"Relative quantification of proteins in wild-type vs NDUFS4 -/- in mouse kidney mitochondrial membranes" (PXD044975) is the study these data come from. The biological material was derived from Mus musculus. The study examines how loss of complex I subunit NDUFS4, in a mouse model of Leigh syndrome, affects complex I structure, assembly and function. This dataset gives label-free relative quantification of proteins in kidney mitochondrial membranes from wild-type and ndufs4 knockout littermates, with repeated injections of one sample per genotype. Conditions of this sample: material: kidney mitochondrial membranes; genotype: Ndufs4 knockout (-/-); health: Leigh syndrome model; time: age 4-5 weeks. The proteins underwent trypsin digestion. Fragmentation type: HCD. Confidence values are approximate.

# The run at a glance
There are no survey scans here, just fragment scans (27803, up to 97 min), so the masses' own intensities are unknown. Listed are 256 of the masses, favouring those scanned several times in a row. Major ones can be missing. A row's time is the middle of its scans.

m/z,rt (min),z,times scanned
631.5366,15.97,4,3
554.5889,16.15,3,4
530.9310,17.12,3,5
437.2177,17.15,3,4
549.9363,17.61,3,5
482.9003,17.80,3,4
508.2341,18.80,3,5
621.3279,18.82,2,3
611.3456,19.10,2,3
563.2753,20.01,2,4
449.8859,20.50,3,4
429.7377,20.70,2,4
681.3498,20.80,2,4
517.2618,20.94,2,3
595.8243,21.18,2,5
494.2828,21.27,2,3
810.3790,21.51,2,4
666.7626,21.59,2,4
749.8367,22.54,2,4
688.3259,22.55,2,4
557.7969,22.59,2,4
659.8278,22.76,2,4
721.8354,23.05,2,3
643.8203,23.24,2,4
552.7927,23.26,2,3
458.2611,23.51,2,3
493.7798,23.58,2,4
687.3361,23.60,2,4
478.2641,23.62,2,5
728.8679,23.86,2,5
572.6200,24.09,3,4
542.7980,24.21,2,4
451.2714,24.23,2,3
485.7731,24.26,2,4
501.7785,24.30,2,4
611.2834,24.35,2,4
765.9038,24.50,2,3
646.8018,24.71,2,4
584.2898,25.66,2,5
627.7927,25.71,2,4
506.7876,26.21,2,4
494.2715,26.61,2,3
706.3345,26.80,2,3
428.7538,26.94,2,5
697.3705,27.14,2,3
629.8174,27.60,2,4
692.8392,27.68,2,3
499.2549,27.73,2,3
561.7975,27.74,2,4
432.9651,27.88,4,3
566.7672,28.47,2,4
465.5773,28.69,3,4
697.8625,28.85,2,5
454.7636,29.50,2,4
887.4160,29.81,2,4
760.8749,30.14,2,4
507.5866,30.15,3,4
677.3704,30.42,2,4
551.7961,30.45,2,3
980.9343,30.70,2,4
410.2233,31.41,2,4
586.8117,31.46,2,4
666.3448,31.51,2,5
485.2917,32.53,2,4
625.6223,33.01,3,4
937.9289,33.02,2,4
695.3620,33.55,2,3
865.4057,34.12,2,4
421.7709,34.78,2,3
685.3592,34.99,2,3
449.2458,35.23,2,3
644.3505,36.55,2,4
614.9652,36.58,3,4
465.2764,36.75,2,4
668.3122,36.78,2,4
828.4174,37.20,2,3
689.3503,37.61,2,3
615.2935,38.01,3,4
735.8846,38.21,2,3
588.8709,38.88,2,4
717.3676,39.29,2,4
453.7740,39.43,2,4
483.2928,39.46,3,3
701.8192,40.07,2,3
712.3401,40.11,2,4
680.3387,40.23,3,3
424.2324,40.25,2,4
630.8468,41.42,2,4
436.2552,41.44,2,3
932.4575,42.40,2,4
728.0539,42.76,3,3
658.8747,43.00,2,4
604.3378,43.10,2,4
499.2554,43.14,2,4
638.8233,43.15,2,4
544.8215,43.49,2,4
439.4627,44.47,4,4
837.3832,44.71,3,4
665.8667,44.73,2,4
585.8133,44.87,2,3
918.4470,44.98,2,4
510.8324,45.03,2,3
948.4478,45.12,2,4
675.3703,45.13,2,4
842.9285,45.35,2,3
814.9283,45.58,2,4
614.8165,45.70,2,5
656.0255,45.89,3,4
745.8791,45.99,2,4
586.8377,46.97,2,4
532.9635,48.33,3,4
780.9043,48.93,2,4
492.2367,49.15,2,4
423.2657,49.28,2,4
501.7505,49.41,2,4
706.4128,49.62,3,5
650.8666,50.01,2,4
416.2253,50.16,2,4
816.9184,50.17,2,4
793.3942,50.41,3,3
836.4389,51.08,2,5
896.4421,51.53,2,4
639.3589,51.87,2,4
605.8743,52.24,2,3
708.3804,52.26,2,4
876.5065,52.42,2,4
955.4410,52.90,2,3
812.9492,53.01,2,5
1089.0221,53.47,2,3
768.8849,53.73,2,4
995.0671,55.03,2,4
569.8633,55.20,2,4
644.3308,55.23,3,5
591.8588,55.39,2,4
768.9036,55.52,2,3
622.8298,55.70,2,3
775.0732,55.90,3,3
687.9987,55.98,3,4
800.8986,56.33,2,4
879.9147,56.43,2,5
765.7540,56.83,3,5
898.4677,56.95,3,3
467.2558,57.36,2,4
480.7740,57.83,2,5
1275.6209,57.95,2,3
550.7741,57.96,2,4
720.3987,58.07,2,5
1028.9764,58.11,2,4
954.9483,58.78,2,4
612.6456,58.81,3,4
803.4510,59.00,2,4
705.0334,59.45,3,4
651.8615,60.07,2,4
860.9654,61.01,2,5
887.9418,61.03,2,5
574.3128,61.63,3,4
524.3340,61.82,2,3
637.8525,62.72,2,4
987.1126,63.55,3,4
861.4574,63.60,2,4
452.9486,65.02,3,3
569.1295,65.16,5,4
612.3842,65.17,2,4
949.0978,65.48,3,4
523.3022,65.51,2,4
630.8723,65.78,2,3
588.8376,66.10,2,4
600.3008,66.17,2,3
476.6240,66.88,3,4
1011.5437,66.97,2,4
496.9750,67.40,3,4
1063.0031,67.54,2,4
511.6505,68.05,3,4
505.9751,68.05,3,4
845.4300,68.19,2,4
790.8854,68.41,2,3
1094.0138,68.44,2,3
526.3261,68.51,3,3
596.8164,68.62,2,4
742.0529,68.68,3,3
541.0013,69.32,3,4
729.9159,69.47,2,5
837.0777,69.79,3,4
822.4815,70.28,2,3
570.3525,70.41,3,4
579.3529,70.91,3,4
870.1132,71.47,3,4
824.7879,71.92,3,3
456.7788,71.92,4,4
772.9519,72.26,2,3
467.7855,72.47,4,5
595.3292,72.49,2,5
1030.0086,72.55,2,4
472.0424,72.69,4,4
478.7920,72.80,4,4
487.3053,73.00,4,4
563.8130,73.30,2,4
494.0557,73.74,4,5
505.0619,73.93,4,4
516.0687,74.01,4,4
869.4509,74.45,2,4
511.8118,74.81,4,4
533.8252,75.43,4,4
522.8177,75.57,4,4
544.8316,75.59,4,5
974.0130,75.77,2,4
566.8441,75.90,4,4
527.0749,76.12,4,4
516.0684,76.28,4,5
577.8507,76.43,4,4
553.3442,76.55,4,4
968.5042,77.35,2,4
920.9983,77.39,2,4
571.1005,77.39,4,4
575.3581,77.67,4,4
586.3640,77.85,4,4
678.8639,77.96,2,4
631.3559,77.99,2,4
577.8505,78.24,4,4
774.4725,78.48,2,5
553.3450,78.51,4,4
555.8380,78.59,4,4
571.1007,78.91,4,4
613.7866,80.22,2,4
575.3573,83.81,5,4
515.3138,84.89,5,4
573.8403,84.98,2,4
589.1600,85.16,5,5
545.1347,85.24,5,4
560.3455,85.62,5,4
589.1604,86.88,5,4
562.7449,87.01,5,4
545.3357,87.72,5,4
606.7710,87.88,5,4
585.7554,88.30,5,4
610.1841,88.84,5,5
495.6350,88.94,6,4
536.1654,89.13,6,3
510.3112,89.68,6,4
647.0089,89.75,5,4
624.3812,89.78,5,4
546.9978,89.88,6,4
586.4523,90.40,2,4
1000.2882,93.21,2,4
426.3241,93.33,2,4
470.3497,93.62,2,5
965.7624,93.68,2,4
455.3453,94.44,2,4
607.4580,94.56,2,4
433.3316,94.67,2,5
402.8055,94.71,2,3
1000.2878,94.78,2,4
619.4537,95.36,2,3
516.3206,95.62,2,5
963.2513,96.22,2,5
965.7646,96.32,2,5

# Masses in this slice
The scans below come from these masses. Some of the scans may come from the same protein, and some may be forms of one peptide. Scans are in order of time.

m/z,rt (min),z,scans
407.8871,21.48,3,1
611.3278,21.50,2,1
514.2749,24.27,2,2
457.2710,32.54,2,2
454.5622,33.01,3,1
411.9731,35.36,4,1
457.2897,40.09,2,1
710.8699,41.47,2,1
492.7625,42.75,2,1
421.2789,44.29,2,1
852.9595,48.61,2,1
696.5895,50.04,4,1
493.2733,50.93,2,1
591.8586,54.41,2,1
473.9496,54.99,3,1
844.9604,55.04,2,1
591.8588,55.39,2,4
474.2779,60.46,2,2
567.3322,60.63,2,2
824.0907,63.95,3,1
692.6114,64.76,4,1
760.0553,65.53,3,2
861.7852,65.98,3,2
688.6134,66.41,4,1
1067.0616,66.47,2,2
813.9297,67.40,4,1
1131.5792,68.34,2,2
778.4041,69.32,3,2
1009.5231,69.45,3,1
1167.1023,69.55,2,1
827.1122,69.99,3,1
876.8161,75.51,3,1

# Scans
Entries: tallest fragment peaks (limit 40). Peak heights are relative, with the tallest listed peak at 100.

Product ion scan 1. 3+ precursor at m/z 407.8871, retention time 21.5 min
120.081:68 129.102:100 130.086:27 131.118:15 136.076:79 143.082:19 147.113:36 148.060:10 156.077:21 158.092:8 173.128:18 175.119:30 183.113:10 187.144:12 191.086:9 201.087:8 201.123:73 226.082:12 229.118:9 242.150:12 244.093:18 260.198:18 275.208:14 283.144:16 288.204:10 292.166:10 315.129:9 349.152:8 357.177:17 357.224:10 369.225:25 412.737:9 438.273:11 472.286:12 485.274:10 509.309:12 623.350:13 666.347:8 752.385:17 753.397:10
Top hit: LQDIENAYKK
Match probability: 0.99
Peak labels:
m/z 147.113: y(1)+
m/z 275.208: y(2)+
m/z 438.273: y(3)+
m/z 509.309: y(4)+
m/z 623.350: y(5)+
m/z 242.150: b(2)+
m/z 357.177: b(3)+
m/z 129.102: y(1)-H2O+
m/z 130.086: y(1)-NH3+
m/z 315.129: ENA internal
m/z 349.152: NAY internal
m/z 136.076: imm. Y

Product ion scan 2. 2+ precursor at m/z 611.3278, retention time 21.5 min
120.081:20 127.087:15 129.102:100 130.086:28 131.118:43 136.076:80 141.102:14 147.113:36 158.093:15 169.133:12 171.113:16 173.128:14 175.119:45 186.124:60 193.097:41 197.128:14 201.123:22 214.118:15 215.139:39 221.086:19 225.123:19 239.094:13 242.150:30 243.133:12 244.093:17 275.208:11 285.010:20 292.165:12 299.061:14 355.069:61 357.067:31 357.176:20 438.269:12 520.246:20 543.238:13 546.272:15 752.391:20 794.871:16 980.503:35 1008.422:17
Same neutral mass as scan 1, in a different charge state and at about the same time. The peaks in common include scan 1's b(2)+, b(3)+, y(1)+, y(2)+ and y(3)+.
Top hit: LQDIENAYKK
Match probability: 0.99
Peak labels:
m/z 147.113: y(1)+
m/z 275.208: y(2)+
m/z 438.269: y(3)+
m/z 752.391: y(6)+
m/z 980.503: y(8)+
m/z 242.150: b(2)+
m/z 357.176: b(3)+
m/z 129.102: y(1)-H2O+
m/z 130.086: y(1)-NH3+
m/z 546.272: y(9)-NH3++
m/z 225.123: b(2)-NH3+
m/z 136.076: imm. Y

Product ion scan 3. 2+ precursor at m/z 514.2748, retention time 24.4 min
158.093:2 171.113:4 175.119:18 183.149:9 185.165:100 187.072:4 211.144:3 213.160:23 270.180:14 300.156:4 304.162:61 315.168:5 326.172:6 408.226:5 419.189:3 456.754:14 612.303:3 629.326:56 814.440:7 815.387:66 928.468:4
Top hit: VIGEPIDER
Match probability: 0.99
Peak labels:
m/z 175.119: y(1)+
m/z 304.162: y(2)+
m/z 419.189: y(3)+
m/z 629.326: y(5)+
m/z 315.168: y(5)++
m/z 815.387: y(7)+
m/z 928.468: y(8)+
m/z 213.160: b(2)+
m/z 270.180: b(3)+
m/z 158.093: y(1)-NH3+
m/z 612.303: y(5)-NH3+
m/z 185.165: a(2)+
m/z 171.113: IG internal
m/z 183.149: PI-CO internal
m/z 187.072: GE internal
m/z 211.144: PI internal
m/z 300.156: IGE internal
m/z 326.172: PID internal

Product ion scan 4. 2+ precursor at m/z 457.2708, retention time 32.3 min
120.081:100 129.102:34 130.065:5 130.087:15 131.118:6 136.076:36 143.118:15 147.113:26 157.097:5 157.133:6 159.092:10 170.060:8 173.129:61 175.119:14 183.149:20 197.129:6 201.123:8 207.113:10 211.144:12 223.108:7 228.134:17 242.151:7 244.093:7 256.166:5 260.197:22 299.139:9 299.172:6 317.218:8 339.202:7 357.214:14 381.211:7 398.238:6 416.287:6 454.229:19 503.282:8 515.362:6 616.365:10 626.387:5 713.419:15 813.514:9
Top hit: SIPLQDLK
Match probability: 0.99
Peak labels:
m/z 147.113: y(1)+
m/z 260.197: y(2)+
m/z 503.282: y(4)+
m/z 616.365: y(5)+
m/z 713.419: y(6)+
m/z 357.214: y(6)++
m/z 201.123: b(2)+
m/z 129.102: y(1)-H2O+
m/z 130.087: y(1)-NH3+
m/z 173.129: a(2)+
m/z 339.202: PLQ internal
m/z 454.229: PLQD internal

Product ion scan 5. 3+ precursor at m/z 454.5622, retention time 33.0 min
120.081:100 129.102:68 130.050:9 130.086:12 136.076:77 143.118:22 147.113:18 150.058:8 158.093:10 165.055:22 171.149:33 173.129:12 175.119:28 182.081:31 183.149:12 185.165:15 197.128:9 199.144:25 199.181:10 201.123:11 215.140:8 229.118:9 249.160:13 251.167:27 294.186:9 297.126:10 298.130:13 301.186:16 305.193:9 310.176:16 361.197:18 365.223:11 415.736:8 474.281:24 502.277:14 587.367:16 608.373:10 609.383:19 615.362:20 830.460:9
Top hit: KESEDGELLWR
Match probability: 0.90
Peak labels:
m/z 175.119: y(1)+
m/z 361.197: y(2)+
m/z 474.281: y(3)+
m/z 587.367: y(4)+
m/z 294.186: y(4)++
m/z 158.093: y(1)-NH3+

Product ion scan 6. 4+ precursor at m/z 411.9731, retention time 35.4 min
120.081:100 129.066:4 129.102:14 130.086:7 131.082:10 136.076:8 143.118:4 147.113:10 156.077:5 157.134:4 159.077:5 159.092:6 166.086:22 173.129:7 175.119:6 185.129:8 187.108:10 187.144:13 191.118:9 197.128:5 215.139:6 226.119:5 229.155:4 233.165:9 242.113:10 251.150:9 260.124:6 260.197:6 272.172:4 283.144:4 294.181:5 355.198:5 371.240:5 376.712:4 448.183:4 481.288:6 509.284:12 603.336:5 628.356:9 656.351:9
Top hit: SATLPQVADHLDHIK
Match probability: 0.70
Peak labels:
m/z 147.113: y(1)+
m/z 260.197: y(2)+
m/z 159.077: b(2)+
m/z 260.124: b(3)+
m/z 129.102: y(1)-H2O+
m/z 130.086: y(1)-NH3+
m/z 242.113: b(3)-H2O+
m/z 355.198: b(4)-H2O+
m/z 131.082: a(2)+

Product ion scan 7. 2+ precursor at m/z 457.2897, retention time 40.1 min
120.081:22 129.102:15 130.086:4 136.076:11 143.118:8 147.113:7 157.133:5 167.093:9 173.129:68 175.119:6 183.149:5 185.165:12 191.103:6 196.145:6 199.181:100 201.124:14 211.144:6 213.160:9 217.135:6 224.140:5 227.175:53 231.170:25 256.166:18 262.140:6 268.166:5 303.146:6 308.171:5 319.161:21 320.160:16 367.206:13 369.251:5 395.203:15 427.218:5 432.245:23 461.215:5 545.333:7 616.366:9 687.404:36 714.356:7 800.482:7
Top hit: LLAAILGDK
Match probability: 0.99
Peak labels:
m/z 147.113: y(1)+
m/z 262.140: y(2)+
m/z 319.161: y(3)+
m/z 432.245: y(4)+
m/z 545.333: y(5)+
m/z 616.366: y(6)+
m/z 687.404: y(7)+
m/z 800.482: y(8)+
m/z 227.175: b(2)+
m/z 369.251: b(4)+
m/z 129.102: y(1)-H2O+
m/z 130.086: y(1)-NH3+
m/z 199.181: a(2)+
m/z 256.166: LAA internal

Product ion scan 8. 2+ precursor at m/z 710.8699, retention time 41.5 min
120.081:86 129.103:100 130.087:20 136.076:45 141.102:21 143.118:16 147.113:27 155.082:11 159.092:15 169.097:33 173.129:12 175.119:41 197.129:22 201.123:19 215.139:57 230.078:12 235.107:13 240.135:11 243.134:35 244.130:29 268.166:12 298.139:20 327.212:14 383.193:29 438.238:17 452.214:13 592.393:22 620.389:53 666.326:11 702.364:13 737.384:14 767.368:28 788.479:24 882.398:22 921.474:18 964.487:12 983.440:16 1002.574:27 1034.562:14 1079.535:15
Top hit: EEKLEQVLSSMK
Match probability: 0.75
Peak labels:
m/z 147.113: y(1)+
m/z 452.214: y(4)+
m/z 921.474: y(8)+
m/z 1034.562: y(9)+
m/z 129.103: y(1)-H2O+
m/z 130.087: y(1)-NH3+
m/z 702.364: prec-NH3++

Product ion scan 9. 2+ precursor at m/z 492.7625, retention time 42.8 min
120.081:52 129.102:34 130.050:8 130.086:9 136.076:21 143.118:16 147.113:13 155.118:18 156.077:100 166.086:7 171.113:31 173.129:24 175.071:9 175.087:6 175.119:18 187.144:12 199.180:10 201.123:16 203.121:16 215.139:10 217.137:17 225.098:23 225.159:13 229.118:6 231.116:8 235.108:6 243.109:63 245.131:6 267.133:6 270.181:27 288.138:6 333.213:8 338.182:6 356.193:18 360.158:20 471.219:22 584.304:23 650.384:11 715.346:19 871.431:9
Top hit: LGVMIDLSH
Match probability: 0.99
Peak labels:
m/z 156.077: y(1)+
m/z 243.109: y(2)+
m/z 356.193: y(3)+
m/z 471.219: y(4)+
m/z 584.304: y(5)+
m/z 715.346: y(6)+
m/z 871.431: y(8)+
m/z 171.113: b(2)+
m/z 270.181: b(3)+
m/z 225.098: y(2)-H2O+
m/z 338.182: y(3)-H2O+
m/z 143.118: a(2)+
m/z 173.129: LS-CO internal
m/z 201.123: LS internal
m/z 203.121: VM-CO internal
m/z 217.137: MI-CO internal
m/z 229.118: ID internal
m/z 231.116: VM internal
m/z 245.131: MI internal
m/z 288.138: GVM internal
m/z 360.158: MID internal

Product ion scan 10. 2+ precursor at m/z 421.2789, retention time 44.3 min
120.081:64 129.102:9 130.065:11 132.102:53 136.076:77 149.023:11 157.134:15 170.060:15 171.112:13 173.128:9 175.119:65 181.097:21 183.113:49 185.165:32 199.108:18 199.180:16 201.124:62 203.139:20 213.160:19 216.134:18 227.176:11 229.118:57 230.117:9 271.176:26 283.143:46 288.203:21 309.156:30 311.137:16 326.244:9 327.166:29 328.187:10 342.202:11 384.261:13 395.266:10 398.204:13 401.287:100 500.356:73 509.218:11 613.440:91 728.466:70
Top hit: LDLVIIR
Match probability: 0.99
Peak labels:
m/z 175.119: y(1)+
m/z 288.203: y(2)+
m/z 401.287: y(3)+
m/z 500.356: y(4)+
m/z 613.440: y(5)+
m/z 728.466: y(6)+
m/z 229.118: b(2)+
m/z 342.202: b(3)+
m/z 271.176: y(2)-NH3+
m/z 384.261: y(3)-NH3+
m/z 201.124: a(2)+
m/z 185.165: LV-CO internal
m/z 199.180: II-CO internal
m/z 213.160: LV internal
m/z 227.176: II internal
m/z 326.244: LVI internal
m/z 328.187: DLV internal

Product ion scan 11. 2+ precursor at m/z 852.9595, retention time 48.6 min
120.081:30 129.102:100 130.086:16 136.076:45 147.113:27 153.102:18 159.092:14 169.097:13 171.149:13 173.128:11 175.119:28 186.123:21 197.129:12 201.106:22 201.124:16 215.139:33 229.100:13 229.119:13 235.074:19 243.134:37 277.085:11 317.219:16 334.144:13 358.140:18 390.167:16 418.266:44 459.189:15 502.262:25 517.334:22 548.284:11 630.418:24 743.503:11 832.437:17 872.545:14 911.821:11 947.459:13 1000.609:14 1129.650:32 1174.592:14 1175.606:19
Top hit: IEM(+15.99)SVEQEILVTGIK
Match probability: 0.99
Peak labels:
m/z 147.113: y(1)+
m/z 317.219: y(3)+
m/z 418.266: y(4)+
m/z 517.334: y(5)+
m/z 630.418: y(6)+
m/z 743.503: y(7)+
m/z 872.545: y(8)+
m/z 1000.609: y(9)+
m/z 1129.650: y(10)+
m/z 243.134: b(2)+
m/z 390.167: b(3)+
m/z 129.102: y(1)-H2O+
m/z 130.086: y(1)-NH3+
m/z 459.189: b(4)-H2O+
m/z 215.139: a(2)+
m/z 334.144: M(+15.99)SV internal

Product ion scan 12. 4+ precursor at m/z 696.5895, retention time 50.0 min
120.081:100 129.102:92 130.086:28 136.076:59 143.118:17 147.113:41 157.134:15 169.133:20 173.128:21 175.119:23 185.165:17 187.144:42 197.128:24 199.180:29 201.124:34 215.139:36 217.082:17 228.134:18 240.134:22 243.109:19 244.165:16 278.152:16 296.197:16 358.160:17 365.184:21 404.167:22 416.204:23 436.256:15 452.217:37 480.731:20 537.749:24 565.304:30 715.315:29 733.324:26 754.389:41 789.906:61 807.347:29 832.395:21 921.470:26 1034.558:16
Top hit: EHHLSEVQNMASEEKLEQVLSSMK
Match probability: 0.99
Peak labels:
m/z 147.113: y(1)+
m/z 278.152: y(2)+
m/z 365.184: y(3)+
m/z 452.217: y(4)+
m/z 565.304: y(5)+
m/z 921.470: y(8)+
m/z 1034.558: y(9)+
m/z 754.389: y(13)++
m/z 789.906: y(14)++
m/z 404.167: b(3)+
m/z 733.324: b(6)+
m/z 832.395: b(7)+
m/z 480.731: b(8)++
m/z 537.749: b(9)++
m/z 129.102: y(1)-H2O+
m/z 130.086: y(1)-NH3+
m/z 715.315: b(6)-H2O+
m/z 358.160: b(6)-H2O++
m/z 173.128: LS-CO internal
m/z 201.124: LS internal
m/z 217.082: SE internal
m/z 228.134: VQ internal
m/z 243.109: QN internal

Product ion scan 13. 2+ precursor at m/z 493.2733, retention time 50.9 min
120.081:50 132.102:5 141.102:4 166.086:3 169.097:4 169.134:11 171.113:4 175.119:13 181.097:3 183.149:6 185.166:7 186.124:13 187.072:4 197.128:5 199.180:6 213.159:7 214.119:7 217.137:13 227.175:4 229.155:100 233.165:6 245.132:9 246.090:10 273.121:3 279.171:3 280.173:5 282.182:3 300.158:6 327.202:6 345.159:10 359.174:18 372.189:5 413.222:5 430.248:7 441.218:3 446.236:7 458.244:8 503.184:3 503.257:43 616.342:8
Top hit: IMNVIGEPI
Match probability: 0.98
Peak labels:
m/z 132.102: y(1)+
m/z 229.155: y(2)+
m/z 245.132: b(2)+
m/z 359.174: b(3)+
m/z 458.244: b(4)+
m/z 441.218: b(4)-NH3+
m/z 217.137: a(2)+
m/z 430.248: a(4)+
m/z 300.158: IGE internal
m/z 327.202: NVI internal
m/z 345.159: MNV internal

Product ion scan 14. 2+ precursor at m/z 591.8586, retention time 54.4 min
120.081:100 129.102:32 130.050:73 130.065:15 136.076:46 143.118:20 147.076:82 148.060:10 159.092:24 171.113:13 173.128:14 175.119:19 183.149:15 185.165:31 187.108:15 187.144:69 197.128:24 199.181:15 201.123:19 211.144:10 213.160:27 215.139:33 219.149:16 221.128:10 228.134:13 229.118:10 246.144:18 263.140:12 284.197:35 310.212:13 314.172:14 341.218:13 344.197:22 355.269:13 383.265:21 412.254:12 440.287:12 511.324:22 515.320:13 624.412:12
Top hit: IVAVIGAVVDVQ
Match probability: 0.99
Peak labels:
m/z 147.076: y(1)+
m/z 246.144: y(2)+
m/z 213.160: b(2)+
m/z 284.197: b(3)+
m/z 383.265: b(4)+
m/z 624.412: b(7)+
m/z 130.050: y(1)-NH3+
m/z 228.134: y(2)-H2O+
m/z 229.118: y(2)-NH3+
m/z 185.165: a(2)+
m/z 355.269: a(4)+
m/z 314.172: VVD internal
m/z 341.218: AVIG internal

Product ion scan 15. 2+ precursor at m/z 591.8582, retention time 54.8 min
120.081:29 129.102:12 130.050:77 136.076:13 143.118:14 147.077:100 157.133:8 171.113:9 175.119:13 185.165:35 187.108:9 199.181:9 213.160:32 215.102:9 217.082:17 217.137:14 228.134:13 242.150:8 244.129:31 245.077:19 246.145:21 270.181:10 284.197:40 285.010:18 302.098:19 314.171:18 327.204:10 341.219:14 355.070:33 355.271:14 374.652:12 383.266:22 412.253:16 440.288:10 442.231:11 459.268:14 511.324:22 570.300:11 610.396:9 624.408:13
The same precursor as scan 14 and at about the same time. The peaks in common include that scan's b(2)+, b(3)+, b(4)+, b(7)+, y(1)+ and y(2)+.
Top hit: IVAVIGAVVDVQ
Match probability: 0.99
Peak labels:
m/z 147.077: y(1)+
m/z 246.145: y(2)+
m/z 213.160: b(2)+
m/z 284.197: b(3)+
m/z 383.266: b(4)+
m/z 624.408: b(7)+
m/z 130.050: y(1)-NH3+
m/z 228.134: y(2)-H2O+
m/z 442.231: y(4)-H2O+
m/z 185.165: a(2)+
m/z 355.271: a(4)+
m/z 143.118: VA-CO internal
m/z 171.113: VA internal
m/z 187.108: VD-CO internal
m/z 215.102: VD internal
m/z 242.150: IGA internal
m/z 270.181: VAV internal
m/z 314.171: VVD internal
m/z 327.204: GAVV internal
m/z 341.219: AVIG internal

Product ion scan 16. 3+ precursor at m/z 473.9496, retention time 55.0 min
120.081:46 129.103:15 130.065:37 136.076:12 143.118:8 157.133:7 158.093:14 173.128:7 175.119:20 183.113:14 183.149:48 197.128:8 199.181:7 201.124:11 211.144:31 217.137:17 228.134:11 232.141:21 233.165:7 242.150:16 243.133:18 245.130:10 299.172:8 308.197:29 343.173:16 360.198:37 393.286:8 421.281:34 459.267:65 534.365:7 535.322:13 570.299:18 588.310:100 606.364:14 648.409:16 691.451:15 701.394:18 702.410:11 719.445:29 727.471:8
Top hit: LPPILNALEVQGR
Match probability: 0.99
Peak labels:
m/z 175.119: y(1)+
m/z 232.141: y(2)+
m/z 360.198: y(3)+
m/z 459.267: y(4)+
m/z 588.310: y(5)+
m/z 701.394: y(6)+
m/z 211.144: b(2)+
m/z 308.197: b(3)+
m/z 421.281: b(4)+
m/z 534.365: b(5)+
m/z 648.409: b(6)+
m/z 719.445: b(7)+
m/z 158.093: y(1)-NH3+
m/z 343.173: y(3)-NH3+
m/z 570.299: y(5)-H2O+
m/z 183.149: a(2)+
m/z 393.286: a(4)+
m/z 691.451: a(7)+
m/z 228.134: LN internal
m/z 243.133: LE internal
m/z 299.172: LNA internal
m/z 535.322: PPILN internal
m/z 606.364: PPILNA internal

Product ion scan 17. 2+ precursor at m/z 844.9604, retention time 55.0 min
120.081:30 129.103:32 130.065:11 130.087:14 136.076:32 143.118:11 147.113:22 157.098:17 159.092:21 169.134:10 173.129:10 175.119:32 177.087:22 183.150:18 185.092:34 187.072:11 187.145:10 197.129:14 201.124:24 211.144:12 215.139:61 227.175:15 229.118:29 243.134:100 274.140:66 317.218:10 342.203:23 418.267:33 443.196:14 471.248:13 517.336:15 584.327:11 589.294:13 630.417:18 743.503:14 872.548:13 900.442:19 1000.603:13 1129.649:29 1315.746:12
Relative to scan 11, the neutral mass is about 16.00 Da lighter. The peaks in common include scan 11's y(3)+, y(4)+, y(5)+, y(6)+, y(7)+, y(8)+, y(9)+ and y(10)+.
Top hit: IEMSVEQEILVTGIK
Match probability: 0.99
Peak labels:
m/z 147.113: y(1)+
m/z 317.218: y(3)+
m/z 418.267: y(4)+
m/z 517.336: y(5)+
m/z 630.417: y(6)+
m/z 743.503: y(7)+
m/z 872.548: y(8)+
m/z 1000.603: y(9)+
m/z 1129.649: y(10)+
m/z 1315.746: y(12)+
m/z 243.134: b(2)+
m/z 129.103: y(1)-H2O+
m/z 130.087: y(1)-NH3+
m/z 443.196: b(4)-H2O+
m/z 215.139: a(2)+
m/z 173.129: VT-CO internal
m/z 201.124: VT internal
m/z 227.175: IL internal
m/z 229.118: VE internal

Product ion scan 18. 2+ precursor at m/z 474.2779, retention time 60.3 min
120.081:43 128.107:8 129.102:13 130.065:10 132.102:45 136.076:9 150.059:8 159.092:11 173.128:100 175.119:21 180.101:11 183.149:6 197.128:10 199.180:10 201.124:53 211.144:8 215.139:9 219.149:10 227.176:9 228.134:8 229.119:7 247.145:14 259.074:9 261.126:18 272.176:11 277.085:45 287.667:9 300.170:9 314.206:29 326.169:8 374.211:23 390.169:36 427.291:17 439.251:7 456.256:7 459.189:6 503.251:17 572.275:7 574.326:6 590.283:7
Top hit: TVLIM(+15.99)ELI
Match probability: 0.99
Peak labels:
m/z 132.102: y(1)+
m/z 201.124: b(2)+
m/z 314.206: b(3)+
m/z 427.291: b(4)+
m/z 574.326: b(5)+
m/z 227.176: y(2)-H2O+
m/z 503.251: y(4)-H2O+
m/z 173.128: a(2)+
m/z 374.211: LIM(+15.99) internal
m/z 390.169: IM(+15.99)E internal

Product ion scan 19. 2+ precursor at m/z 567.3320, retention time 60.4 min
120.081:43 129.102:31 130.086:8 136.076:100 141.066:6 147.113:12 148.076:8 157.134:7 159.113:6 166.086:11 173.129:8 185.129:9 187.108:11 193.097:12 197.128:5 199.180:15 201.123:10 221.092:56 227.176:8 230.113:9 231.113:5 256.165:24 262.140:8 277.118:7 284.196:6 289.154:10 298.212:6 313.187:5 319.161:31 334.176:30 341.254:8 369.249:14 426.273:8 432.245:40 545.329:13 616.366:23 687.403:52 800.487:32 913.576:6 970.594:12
Against scan 7, this peptide measures about 220.08 Da heavier. Recurring here: that scan's y(1)+, y(2)+, y(3)+, y(4)+, y(5)+, y(6)+, y(7)+ and y(8)+.
Top hit: YGLLAAILGDK
Match probability: 0.99
Peak labels:
m/z 147.113: y(1)+
m/z 262.140: y(2)+
m/z 319.161: y(3)+
m/z 432.245: y(4)+
m/z 545.329: y(5)+
m/z 616.366: y(6)+
m/z 687.403: y(7)+
m/z 800.487: y(8)+
m/z 913.576: y(9)+
m/z 970.594: y(10)+
m/z 221.092: b(2)+
m/z 334.176: b(3)+
m/z 129.102: y(1)-H2O+
m/z 130.086: y(1)-NH3+
m/z 193.097: a(2)+
m/z 157.134: LA-CO internal
m/z 185.129: LA internal
m/z 199.180: LL-CO internal
m/z 227.176: LL internal
m/z 256.165: LAA internal
m/z 284.196: GLL internal
m/z 298.212: LLA internal
m/z 369.249: LLAA internal
m/z 136.076: imm. Y

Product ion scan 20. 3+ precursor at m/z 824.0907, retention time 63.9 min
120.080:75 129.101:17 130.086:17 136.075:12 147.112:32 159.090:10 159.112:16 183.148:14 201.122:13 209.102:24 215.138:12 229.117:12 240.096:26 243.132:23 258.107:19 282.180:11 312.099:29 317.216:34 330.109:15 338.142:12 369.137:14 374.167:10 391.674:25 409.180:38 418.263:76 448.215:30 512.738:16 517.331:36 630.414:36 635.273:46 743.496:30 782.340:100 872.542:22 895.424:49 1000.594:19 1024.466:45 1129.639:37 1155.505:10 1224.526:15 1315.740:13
Against scan 17, this peptide measures about 781.34 Da heavier. Recurring here: scan 17's y(4)+, y(5)+, y(6)+, y(7)+, y(8)+, y(9)+, y(10)+ and y(12)+. Moved by the same mass: scan 17's b(2)+ to 1024.466 (b(9)+ here).
Top hit: HAEAPEFIEMSVEQEILVTGIK
Match probability: 0.99
Peak labels:
m/z 147.112: y(1)+
m/z 317.216: y(3)+
m/z 159.112: y(3)++
m/z 418.263: y(4)+
m/z 517.331: y(5)+
m/z 630.414: y(6)+
m/z 743.496: y(7)+
m/z 872.542: y(8)+
m/z 1000.594: y(9)+
m/z 1129.639: y(10)+
m/z 1315.740: y(12)+
m/z 209.102: b(2)+
m/z 338.142: b(3)+
m/z 409.180: b(4)+
m/z 635.273: b(6)+
m/z 782.340: b(7)+
m/z 391.674: b(7)++
m/z 895.424: b(8)+
m/z 448.215: b(8)++
m/z 1024.466: b(9)+
m/z 512.738: b(9)++
m/z 1155.505: b(10)+
m/z 129.101: y(1)-H2O+
m/z 130.086: y(1)-NH3+
m/z 201.122: y(4)-NH3++
m/z 1224.526: b(11)-H2O+
m/z 215.138: IE-CO internal
m/z 229.117: VE internal
m/z 240.096: EQ-H2O internal
m/z 243.132: IE internal
m/z 258.107: EQ internal
m/z 374.167: PEF internal
m/z 120.080: imm. F

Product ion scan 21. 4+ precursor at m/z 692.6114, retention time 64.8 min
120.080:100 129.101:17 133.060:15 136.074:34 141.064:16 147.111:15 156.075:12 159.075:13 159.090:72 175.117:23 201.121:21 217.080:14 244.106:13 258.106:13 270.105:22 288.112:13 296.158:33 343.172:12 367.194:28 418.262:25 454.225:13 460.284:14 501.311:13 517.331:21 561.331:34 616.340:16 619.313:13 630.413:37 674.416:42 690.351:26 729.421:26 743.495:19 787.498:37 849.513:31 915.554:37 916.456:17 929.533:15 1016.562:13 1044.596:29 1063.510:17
Compared with scan 11, this peptide measures about 1062.51 Da heavier. Recurring here: scan 11's y(1)+, y(4)+, y(5)+, y(6)+ and y(7)+.
Top hit: APIHAEAPEFIEM(+15.99)SVEQEILVTGIK
Match probability: 0.90
Peak labels:
m/z 147.111: y(1)+
m/z 418.262: y(4)+
m/z 517.331: y(5)+
m/z 630.413: y(6)+
m/z 743.495: y(7)+
m/z 619.313: b(6)+
m/z 690.351: b(7)+
m/z 1063.510: b(10)+
m/z 129.101: y(1)-H2O+
m/z 201.121: y(4)-NH3++
m/z 120.080: imm. F

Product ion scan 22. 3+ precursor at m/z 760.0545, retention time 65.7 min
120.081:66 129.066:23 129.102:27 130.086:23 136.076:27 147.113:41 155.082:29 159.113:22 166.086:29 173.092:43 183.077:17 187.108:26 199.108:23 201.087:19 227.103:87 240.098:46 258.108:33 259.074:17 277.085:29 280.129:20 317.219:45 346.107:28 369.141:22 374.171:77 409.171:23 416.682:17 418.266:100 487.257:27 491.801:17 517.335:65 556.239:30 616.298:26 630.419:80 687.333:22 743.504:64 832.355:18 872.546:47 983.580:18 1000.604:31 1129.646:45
Against scan 21, this peptide measures about 489.27 Da lighter. Shared peaks include scan 21's y(1)+, y(4)+, y(5)+, y(6)+ and y(7)+.
Top hit: EAPEFIEM(+15.99)SVEQEILVTGIK
Match probability: 0.99
Peak labels:
m/z 147.113: y(1)+
m/z 317.219: y(3)+
m/z 159.113: y(3)++
m/z 418.266: y(4)+
m/z 517.335: y(5)+
m/z 630.419: y(6)+
m/z 743.504: y(7)+
m/z 872.546: y(8)+
m/z 1000.604: y(9)+
m/z 1129.646: y(10)+
m/z 201.087: b(2)+
m/z 687.333: b(6)+
m/z 129.102: y(1)-H2O+
m/z 130.086: y(1)-NH3+
m/z 983.580: y(9)-NH3+
m/z 491.801: y(9)-H2O++
m/z 183.077: b(2)-H2O+
m/z 280.129: b(3)-H2O+
m/z 409.171: b(4)-H2O+
m/z 556.239: b(5)-H2O+
m/z 173.092: a(2)+
m/z 187.108: SV internal
m/z 199.108: PE-CO internal
m/z 227.103: PE internal
m/z 240.098: EQ-H2O internal
m/z 258.108: EQ internal
m/z 259.074: EM(+15.99)-H2O internal
m/z 277.085: EM(+15.99) internal
m/z 374.171: PEF internal
m/z 487.257: PEFI internal
m/z 616.298: PEFIE internal
m/z 120.081: imm. F

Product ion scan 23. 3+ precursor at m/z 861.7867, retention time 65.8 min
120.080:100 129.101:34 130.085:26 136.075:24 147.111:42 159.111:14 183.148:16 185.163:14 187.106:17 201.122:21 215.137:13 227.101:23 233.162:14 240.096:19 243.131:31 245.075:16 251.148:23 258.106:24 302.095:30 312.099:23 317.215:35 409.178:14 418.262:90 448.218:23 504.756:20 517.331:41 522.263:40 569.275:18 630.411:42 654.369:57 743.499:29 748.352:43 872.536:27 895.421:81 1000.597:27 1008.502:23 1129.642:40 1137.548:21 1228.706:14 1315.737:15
Against scan 20, this peptide measures about 113.09 Da heavier. Recurring here: scan 20's y(4)+, y(5)+, y(6)+, y(7)+, y(8)+, y(9)+, y(10)+ and y(12)+. Shifted by that mass, divided by the ion's charge: scan 20's b(4)+ to 522.263 (b(5)+ here), b(6)+ to 748.352 (b(7)+ here), b(7)+ to 895.421 (b(8)+ here), b(7)++ to 448.218 (b(8)++ here), b(8)+ to 1008.502 (b(9)+ here).
Top hit: IHAEAPEFIEMSVEQEILVTGIK
Match probability: 0.99
Peak labels:
m/z 147.111: y(1)+
m/z 317.215: y(3)+
m/z 159.111: y(3)++
m/z 418.262: y(4)+
m/z 517.331: y(5)+
m/z 630.411: y(6)+
m/z 743.499: y(7)+
m/z 872.536: y(8)+
m/z 1000.597: y(9)+
m/z 1129.642: y(10)+
m/z 1228.706: y(11)+
m/z 1315.737: y(12)+
m/z 251.148: b(2)+
m/z 522.263: b(5)+
m/z 748.352: b(7)+
m/z 895.421: b(8)+
m/z 448.218: b(8)++
m/z 1008.502: b(9)+
m/z 504.756: b(9)++
m/z 1137.548: b(10)+
m/z 569.275: b(10)++
m/z 129.101: y(1)-H2O+
m/z 130.085: y(1)-NH3+
m/z 201.122: y(4)-NH3++
m/z 187.106: SV internal
m/z 215.137: IE-CO internal
m/z 227.101: PE internal
m/z 240.096: EQ-H2O internal
m/z 243.131: IE internal
m/z 258.106: EQ internal
m/z 409.178: HAEA internal
m/z 120.080: imm. F

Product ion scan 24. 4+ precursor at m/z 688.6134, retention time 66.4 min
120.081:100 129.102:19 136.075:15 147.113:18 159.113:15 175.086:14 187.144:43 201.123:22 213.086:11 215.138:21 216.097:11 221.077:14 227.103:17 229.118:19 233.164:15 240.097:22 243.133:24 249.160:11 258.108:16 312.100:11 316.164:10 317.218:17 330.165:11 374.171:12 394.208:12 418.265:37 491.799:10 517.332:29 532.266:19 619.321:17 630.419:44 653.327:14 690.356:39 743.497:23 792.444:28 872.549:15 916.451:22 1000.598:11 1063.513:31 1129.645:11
Relative to scan 21, the neutral mass is about 15.99 Da lighter. Recurring here: that scan's b(6)+, b(7)+, b(10)+, y(1)+, y(4)+, y(5)+, y(6)+ and y(7)+.
Top hit: APIHAEAPEFIEMSVEQEILVTGIK
Match probability: 0.99
Peak labels:
m/z 147.113: y(1)+
m/z 317.218: y(3)+
m/z 159.113: y(3)++
m/z 418.265: y(4)+
m/z 517.332: y(5)+
m/z 630.419: y(6)+
m/z 743.497: y(7)+
m/z 872.549: y(8)+
m/z 1000.598: y(9)+
m/z 1129.645: y(10)+
m/z 619.321: b(6)+
m/z 690.356: b(7)+
m/z 394.208: b(8)++
m/z 916.451: b(9)+
m/z 1063.513: b(10)+
m/z 532.266: b(10)++
m/z 653.327: b(12)++
m/z 129.102: y(1)-H2O+
m/z 201.123: y(4)-NH3++
m/z 491.799: y(9)-H2O++
m/z 215.138: IE-CO internal
m/z 227.103: PE internal
m/z 229.118: VE internal
m/z 240.097: EQ-H2O internal
m/z 243.133: IE internal
m/z 258.108: EQ internal
m/z 374.171: PEF internal
m/z 120.081: imm. F

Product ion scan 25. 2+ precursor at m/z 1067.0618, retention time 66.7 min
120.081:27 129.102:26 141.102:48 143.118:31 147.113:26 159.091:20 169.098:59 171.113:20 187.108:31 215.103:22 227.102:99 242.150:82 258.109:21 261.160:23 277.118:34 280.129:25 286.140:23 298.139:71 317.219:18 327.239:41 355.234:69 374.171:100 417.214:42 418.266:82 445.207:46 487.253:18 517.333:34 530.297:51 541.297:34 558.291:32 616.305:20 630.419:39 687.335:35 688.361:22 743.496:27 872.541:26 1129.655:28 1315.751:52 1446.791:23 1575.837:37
Relative to scan 20, the neutral mass is about 337.14 Da lighter. The peaks in common include scan 20's y(3)+, y(4)+, y(5)+, y(6)+, y(7)+, y(8)+, y(10)+ and y(12)+. Moved by the same mass: scan 20's b(6)+ to 298.139 (b(3)+ here), b(7)+ to 445.207 (b(4)+ here), b(8)+ to 558.291 (b(5)+ here), b(9)+ to 687.335 (b(6)+ here).
Top hit: APEFIEMSVEQEILVTGIK
Match probability: 0.99
Peak labels:
m/z 147.113: y(1)+
m/z 317.219: y(3)+
m/z 418.266: y(4)+
m/z 517.333: y(5)+
m/z 630.419: y(6)+
m/z 743.496: y(7)+
m/z 872.541: y(8)+
m/z 1129.655: y(10)+
m/z 1315.751: y(12)+
m/z 1446.791: y(13)+
m/z 1575.837: y(14)+
m/z 169.098: b(2)+
m/z 298.139: b(3)+
m/z 445.207: b(4)+
m/z 558.291: b(5)+
m/z 687.335: b(6)+
m/z 129.102: y(1)-H2O+
m/z 280.129: b(3)-H2O+
m/z 141.102: a(2)+
m/z 417.214: a(4)+
m/z 530.297: a(5)+
m/z 143.118: GI-CO internal
m/z 171.113: GI internal
m/z 187.108: SV internal
m/z 227.102: PE internal
m/z 258.109: EQ internal
m/z 261.160: FI internal
m/z 277.118: EF internal
m/z 374.171: PEF internal
m/z 487.253: PEFI internal
m/z 120.081: imm. F

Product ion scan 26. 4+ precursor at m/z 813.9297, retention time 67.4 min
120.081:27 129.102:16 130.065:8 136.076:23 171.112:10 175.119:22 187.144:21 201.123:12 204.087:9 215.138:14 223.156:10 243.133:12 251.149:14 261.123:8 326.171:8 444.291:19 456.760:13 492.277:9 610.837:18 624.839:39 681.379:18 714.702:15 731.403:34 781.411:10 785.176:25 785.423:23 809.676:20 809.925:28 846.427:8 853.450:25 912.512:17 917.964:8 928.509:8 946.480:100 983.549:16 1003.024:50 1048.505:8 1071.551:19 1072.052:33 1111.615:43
Top hit: DSRLVLEVAQHLGESTVRTIAMDGTEGLVR
Match probability: 0.90
Peak labels:
m/z 175.119: y(1)+
m/z 444.291: y(4)+
m/z 731.403: y(7)+
m/z 846.427: y(8)+
m/z 1048.505: y(10)+
m/z 809.925: y(15)++
m/z 853.450: y(16)++
m/z 917.964: y(17)++
m/z 946.480: y(18)++
m/z 1003.024: y(19)++
m/z 1071.551: y(20)++
m/z 714.702: y(20)+++
m/z 785.176: y(29)++++
m/z 912.512: b(8)+
m/z 456.760: b(8)++
m/z 983.549: b(9)+
m/z 492.277: b(9)++
m/z 1111.615: b(10)+
m/z 624.839: b(11)++
m/z 681.379: b(12)++
m/z 809.676: prec-NH3++++
m/z 171.112: VA internal
m/z 187.144: TI-CO internal
m/z 201.123: TV internal
m/z 215.138: TI internal
m/z 223.156: HL-CO internal
m/z 243.133: LE internal
m/z 251.149: HL internal
m/z 785.423: y(29)++++ 13C
m/z 1072.052: y(20)++ 13C

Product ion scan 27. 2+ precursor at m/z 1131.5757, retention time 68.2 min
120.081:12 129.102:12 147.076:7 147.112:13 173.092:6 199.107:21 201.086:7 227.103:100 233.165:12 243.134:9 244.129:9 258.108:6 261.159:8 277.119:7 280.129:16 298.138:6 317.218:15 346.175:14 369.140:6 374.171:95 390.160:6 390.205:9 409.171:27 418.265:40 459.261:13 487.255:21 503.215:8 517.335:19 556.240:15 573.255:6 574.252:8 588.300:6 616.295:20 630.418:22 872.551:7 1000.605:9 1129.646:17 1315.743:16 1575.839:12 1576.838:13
Relative to scan 22, the neutral mass is about 16.00 Da lighter. Recurring here: scan 22's y(1)+, y(3)+, y(4)+, y(5)+, y(6)+, y(8)+, y(9)+ and y(10)+.
Top hit: EAPEFIEMSVEQEILVTGIK
Match probability: 0.90
Peak labels:
m/z 147.112: y(1)+
m/z 317.218: y(3)+
m/z 418.265: y(4)+
m/z 517.335: y(5)+
m/z 630.418: y(6)+
m/z 872.551: y(8)+
m/z 1000.605: y(9)+
m/z 1129.646: y(10)+
m/z 1315.743: y(12)+
m/z 1575.839: y(14)+
m/z 201.086: b(2)+
m/z 298.138: b(3)+
m/z 574.252: b(5)+
m/z 129.102: y(1)-H2O+
m/z 280.129: b(3)-H2O+
m/z 409.171: b(4)-H2O+
m/z 556.240: b(5)-H2O+
m/z 173.092: a(2)+
m/z 374.171: PEF internal
m/z 487.255: PEFI internal
m/z 616.295: PEFIE internal
m/z 120.081: imm. F
m/z 1576.838: y(14)+ 13C

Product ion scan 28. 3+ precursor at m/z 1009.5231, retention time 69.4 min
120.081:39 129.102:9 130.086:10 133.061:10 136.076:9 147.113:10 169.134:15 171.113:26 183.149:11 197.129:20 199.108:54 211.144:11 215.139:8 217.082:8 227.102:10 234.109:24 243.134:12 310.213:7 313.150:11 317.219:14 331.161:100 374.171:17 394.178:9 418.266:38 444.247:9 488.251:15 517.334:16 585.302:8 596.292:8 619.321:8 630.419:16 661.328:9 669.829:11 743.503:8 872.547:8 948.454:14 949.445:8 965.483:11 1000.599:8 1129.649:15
Relative to scan 24, the neutral mass is about 275.12 Da heavier. The peaks in common include scan 24's y(3)+, y(4)+, y(5)+, y(6)+, y(7)+, y(8)+, y(9)+ and y(10)+. Shifted by that mass, divided by the ion's charge: that scan's b(7)+ to 965.483 (b(9)+ here), b(10)++ to 669.829 (b(12)++ here).
Top hit: QFAPIHAEAPEFIEMSVEQEILVTGIK
Match probability: 0.90
Peak labels:
m/z 147.113: y(1)+
m/z 317.219: y(3)+
m/z 418.266: y(4)+
m/z 517.334: y(5)+
m/z 630.419: y(6)+
m/z 743.503: y(7)+
m/z 872.547: y(8)+
m/z 1000.599: y(9)+
m/z 1129.649: y(10)+
m/z 965.483: b(9)+
m/z 596.292: b(11)++
m/z 669.829: b(12)++
m/z 129.102: y(1)-H2O+
m/z 130.086: y(1)-NH3+
m/z 948.454: b(9)-NH3+
m/z 374.171: PEF internal
m/z 619.321: PIHAEA internal
m/z 120.081: imm. F

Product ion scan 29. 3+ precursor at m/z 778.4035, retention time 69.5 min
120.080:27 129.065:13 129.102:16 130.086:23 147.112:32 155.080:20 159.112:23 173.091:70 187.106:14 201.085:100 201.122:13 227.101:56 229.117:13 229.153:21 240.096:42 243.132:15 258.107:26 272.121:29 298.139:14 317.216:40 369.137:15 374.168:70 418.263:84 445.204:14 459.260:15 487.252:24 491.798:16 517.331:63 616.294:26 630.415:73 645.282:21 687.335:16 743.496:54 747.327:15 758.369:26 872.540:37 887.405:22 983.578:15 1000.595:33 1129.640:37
Relative to scan 27, this peptide measures about 71.05 Da heavier. The peaks in common include that scan's y(1)+, y(3)+, y(4)+, y(5)+, y(6)+, y(8)+, y(9)+ and y(10)+.
Top hit: AEAPEFIEMSVEQEILVTGIK
Match probability: 0.99
Peak labels:
m/z 147.112: y(1)+
m/z 317.216: y(3)+
m/z 159.112: y(3)++
m/z 418.263: y(4)+
m/z 517.331: y(5)+
m/z 630.415: y(6)+
m/z 743.496: y(7)+
m/z 872.540: y(8)+
m/z 1000.595: y(9)+
m/z 1129.640: y(10)+
m/z 201.085: b(2)+
m/z 272.121: b(3)+
m/z 645.282: b(6)+
m/z 758.369: b(7)+
m/z 887.405: b(8)+
m/z 129.102: y(1)-H2O+
m/z 130.086: y(1)-NH3+
m/z 201.122: y(4)-NH3++
m/z 983.578: y(9)-NH3+
m/z 491.798: y(9)-H2O++
m/z 173.091: a(2)+
m/z 187.106: SV internal
m/z 227.101: PE internal
m/z 229.117: VE internal
m/z 240.096: EQ-H2O internal
m/z 243.132: IE internal
m/z 258.107: EQ internal
m/z 298.139: EAP internal
m/z 374.168: PEF internal
m/z 445.204: APEF internal
m/z 487.252: PEFI internal
m/z 616.294: PEFIE internal
m/z 747.327: PEFIEM internal
m/z 120.080: imm. F

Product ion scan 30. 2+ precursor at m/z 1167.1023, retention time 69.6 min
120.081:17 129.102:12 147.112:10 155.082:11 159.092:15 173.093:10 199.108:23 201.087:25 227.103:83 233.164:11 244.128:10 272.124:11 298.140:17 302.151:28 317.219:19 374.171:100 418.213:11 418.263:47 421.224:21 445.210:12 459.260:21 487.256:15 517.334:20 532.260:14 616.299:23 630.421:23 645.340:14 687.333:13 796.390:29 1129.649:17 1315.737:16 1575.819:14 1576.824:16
Same neutral mass as scan 29, in a different charge state and at about the same time. Recurring here: scan 29's b(2)+, b(3)+, y(1)+, y(3)+, y(4)+, y(5)+, y(6)+ and y(10)+.
Top hit: AEAPEFIEMSVEQEILVTGIK
Match probability: 0.99
Peak labels:
m/z 147.112: y(1)+
m/z 317.219: y(3)+
m/z 418.263: y(4)+
m/z 517.334: y(5)+
m/z 630.421: y(6)+
m/z 1129.649: y(10)+
m/z 1315.737: y(12)+
m/z 1575.819: y(14)+
m/z 201.087: b(2)+
m/z 272.124: b(3)+
m/z 129.102: y(1)-H2O+
m/z 173.093: a(2)+
m/z 244.128: a(3)+
m/z 298.140: EAP internal
m/z 374.171: PEF internal
m/z 445.210: APEF internal
m/z 487.256: PEFI internal
m/z 616.299: PEFIE internal
m/z 120.081: imm. F
m/z 1576.824: y(14)+ 13C

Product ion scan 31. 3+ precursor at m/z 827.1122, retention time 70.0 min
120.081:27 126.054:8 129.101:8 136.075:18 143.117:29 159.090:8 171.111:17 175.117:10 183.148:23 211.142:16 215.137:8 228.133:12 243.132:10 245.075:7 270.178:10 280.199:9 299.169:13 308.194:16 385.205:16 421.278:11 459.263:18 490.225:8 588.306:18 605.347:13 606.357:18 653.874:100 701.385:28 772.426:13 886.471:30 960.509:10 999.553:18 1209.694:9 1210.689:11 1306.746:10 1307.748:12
Against scan 16, this peptide measures about 1059.49 Da heavier. The peaks in common include scan 16's y(1)+, y(4)+, y(5)+ and y(6)+.
Top hit: AVVDVQFDEGLPPILNALEVQGR
Match probability: 0.99
Peak labels:
m/z 175.117: y(1)+
m/z 459.263: y(4)+
m/z 588.306: y(5)+
m/z 701.385: y(6)+
m/z 772.426: y(7)+
m/z 886.471: y(8)+
m/z 999.553: y(9)+
m/z 1209.694: y(11)+
m/z 605.347: y(11)++
m/z 1306.746: y(12)+
m/z 653.874: y(12)++
m/z 171.111: b(2)+
m/z 270.178: b(3)+
m/z 385.205: b(4)+
m/z 143.117: a(2)+
m/z 183.148: LP-CO internal
m/z 211.142: LP internal
m/z 215.137: LE-CO internal
m/z 228.133: VQ internal
m/z 243.132: LE internal
m/z 245.075: DE internal
m/z 299.169: LNA internal
m/z 308.194: LPP internal
m/z 421.278: LPPI internal
m/z 490.225: DVQF internal
m/z 606.357: PPILNA internal
m/z 120.081: imm. F
m/z 1210.689: y(11)+ 13C
m/z 1307.748: y(12)+ 13C

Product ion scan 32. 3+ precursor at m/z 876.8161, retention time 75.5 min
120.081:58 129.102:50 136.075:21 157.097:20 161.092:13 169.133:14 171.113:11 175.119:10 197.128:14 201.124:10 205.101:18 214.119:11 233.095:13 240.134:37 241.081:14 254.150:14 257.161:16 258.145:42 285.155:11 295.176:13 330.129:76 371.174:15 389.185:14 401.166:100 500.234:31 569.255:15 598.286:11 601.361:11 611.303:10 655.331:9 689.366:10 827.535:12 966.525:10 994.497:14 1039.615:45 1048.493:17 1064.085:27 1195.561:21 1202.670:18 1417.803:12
Top hit: GVTMLPVGLEDVSKYPDLIAELLR
Match probability: 0.90
Peak labels:
m/z 175.119: y(1)+
m/z 601.361: y(5)+
m/z 827.535: y(7)+
m/z 1039.615: y(9)+
m/z 1202.670: y(10)+
m/z 1417.803: y(12)+
m/z 1064.085: y(19)++
m/z 157.097: b(2)+
m/z 258.145: b(3)+
m/z 389.185: b(4)+
m/z 240.134: b(3)-H2O+
m/z 371.174: b(4)-H2O+
m/z 129.102: a(2)+
m/z 254.150: PVG internal
m/z 611.303: PVGLED internal
m/z 136.075: imm. Y

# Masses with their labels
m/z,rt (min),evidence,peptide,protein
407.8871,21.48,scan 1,LQDIENAYKK,Ndufa10
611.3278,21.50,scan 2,LQDIENAYKK,Ndufa10
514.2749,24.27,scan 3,VIGEPIDER,Atp5f1b
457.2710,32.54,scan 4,SIPLQDLK,Dap3
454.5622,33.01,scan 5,KESEDGELLWR,Rmdn1
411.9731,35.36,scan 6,SATLPQVADHLDHIK (uncertain),"Dpep1, if the peptide is right"
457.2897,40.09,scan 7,LLAAILGDK,Ndufa10
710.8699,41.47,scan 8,EEKLEQVLSSMK (uncertain),"Idh3b, if the peptide is right"
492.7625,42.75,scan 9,LGVMIDLSH,Dpep1
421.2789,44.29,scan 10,LDLVIIR,Idh3b
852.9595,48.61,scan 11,IEM(+15.99)SVEQEILVTGIK,Atp5f1b
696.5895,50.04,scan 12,EHHLSEVQNMASEEKLEQVLSSMK,Idh3b
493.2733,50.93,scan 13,IMNVIGEPI,Atp5f1b
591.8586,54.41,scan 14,IVAVIGAVVDVQ,Atp5f1b
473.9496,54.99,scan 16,LPPILNALEVQGR,Atp5f1b
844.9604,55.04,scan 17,IEMSVEQEILVTGIK,Atp5f1b
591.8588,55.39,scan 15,IVAVIGAVVDVQ,Atp5f1b
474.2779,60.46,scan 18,TVLIM(+15.99)ELI,Atp5f1b
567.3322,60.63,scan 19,YGLLAAILGDK,Ndufa10
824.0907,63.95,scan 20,HAEAPEFIEMSVEQEILVTGIK,Atp5f1b
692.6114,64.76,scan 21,APIHAEAPEFIEM(+15.99)SVEQEILVTGIK,Atp5f1b
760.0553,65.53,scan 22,EAPEFIEM(+15.99)SVEQEILVTGIK,Atp5f1b
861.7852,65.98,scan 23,IHAEAPEFIEMSVEQEILVTGIK,Atp5f1b
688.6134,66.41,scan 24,APIHAEAPEFIEMSVEQEILVTGIK,Atp5f1b
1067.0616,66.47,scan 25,APEFIEMSVEQEILVTGIK,Atp5f1b
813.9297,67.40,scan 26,DSRLVLEVAQHLGESTVRTIAMDGTEGLVR,Atp5f1b
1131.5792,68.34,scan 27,EAPEFIEMSVEQEILVTGIK,Atp5f1b
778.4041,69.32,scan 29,AEAPEFIEMSVEQEILVTGIK,Atp5f1b
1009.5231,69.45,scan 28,QFAPIHAEAPEFIEMSVEQEILVTGIK,Atp5f1b
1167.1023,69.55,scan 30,AEAPEFIEMSVEQEILVTGIK,Atp5f1b
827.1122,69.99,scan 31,AVVDVQFDEGLPPILNALEVQGR,Atp5f1b
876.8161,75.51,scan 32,GVTMLPVGLEDVSKYPDLIAELLR,Dpep1

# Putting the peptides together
- Scans 1, 2, 7 and 19: 3 peptides of NADH dehydrogenase [ubiquinone] 1 alpha subcomplex subunit 10, mitochondrial (Ndufa10, Q99LC3). These scans cover residues 38-48 and 234-243 of its 355 residues.
- Scans 3, 11, 13, 14, 15, 16, 17, 18, 20, 21, 22, 23, 24, 25, 26, 27, 28, 29, 30 and 31: 15 peptides of ATP synthase F(1) complex catalytic subunit beta, mitochondrial (Atp5f1b, P56480). These scans cover residues 63-121, 144-155, 162-188 and 213-220 of its 529 residues.
- Scans 9 and 32: 2 peptides of Dipeptidase 1 (Dpep1, P31428). These scans cover residues 206-214 and 307-330 of its 410 residues. Scan 6 may belong here too.
- Scans 10 and 12: 2 peptides of Isocitrate dehydrogenase [NAD] subunit, mitochondrial (Idh3b, Q91VA7). These scans cover residues 81-104 and 157-163 of its 384 residues. Scan 8 may belong here too.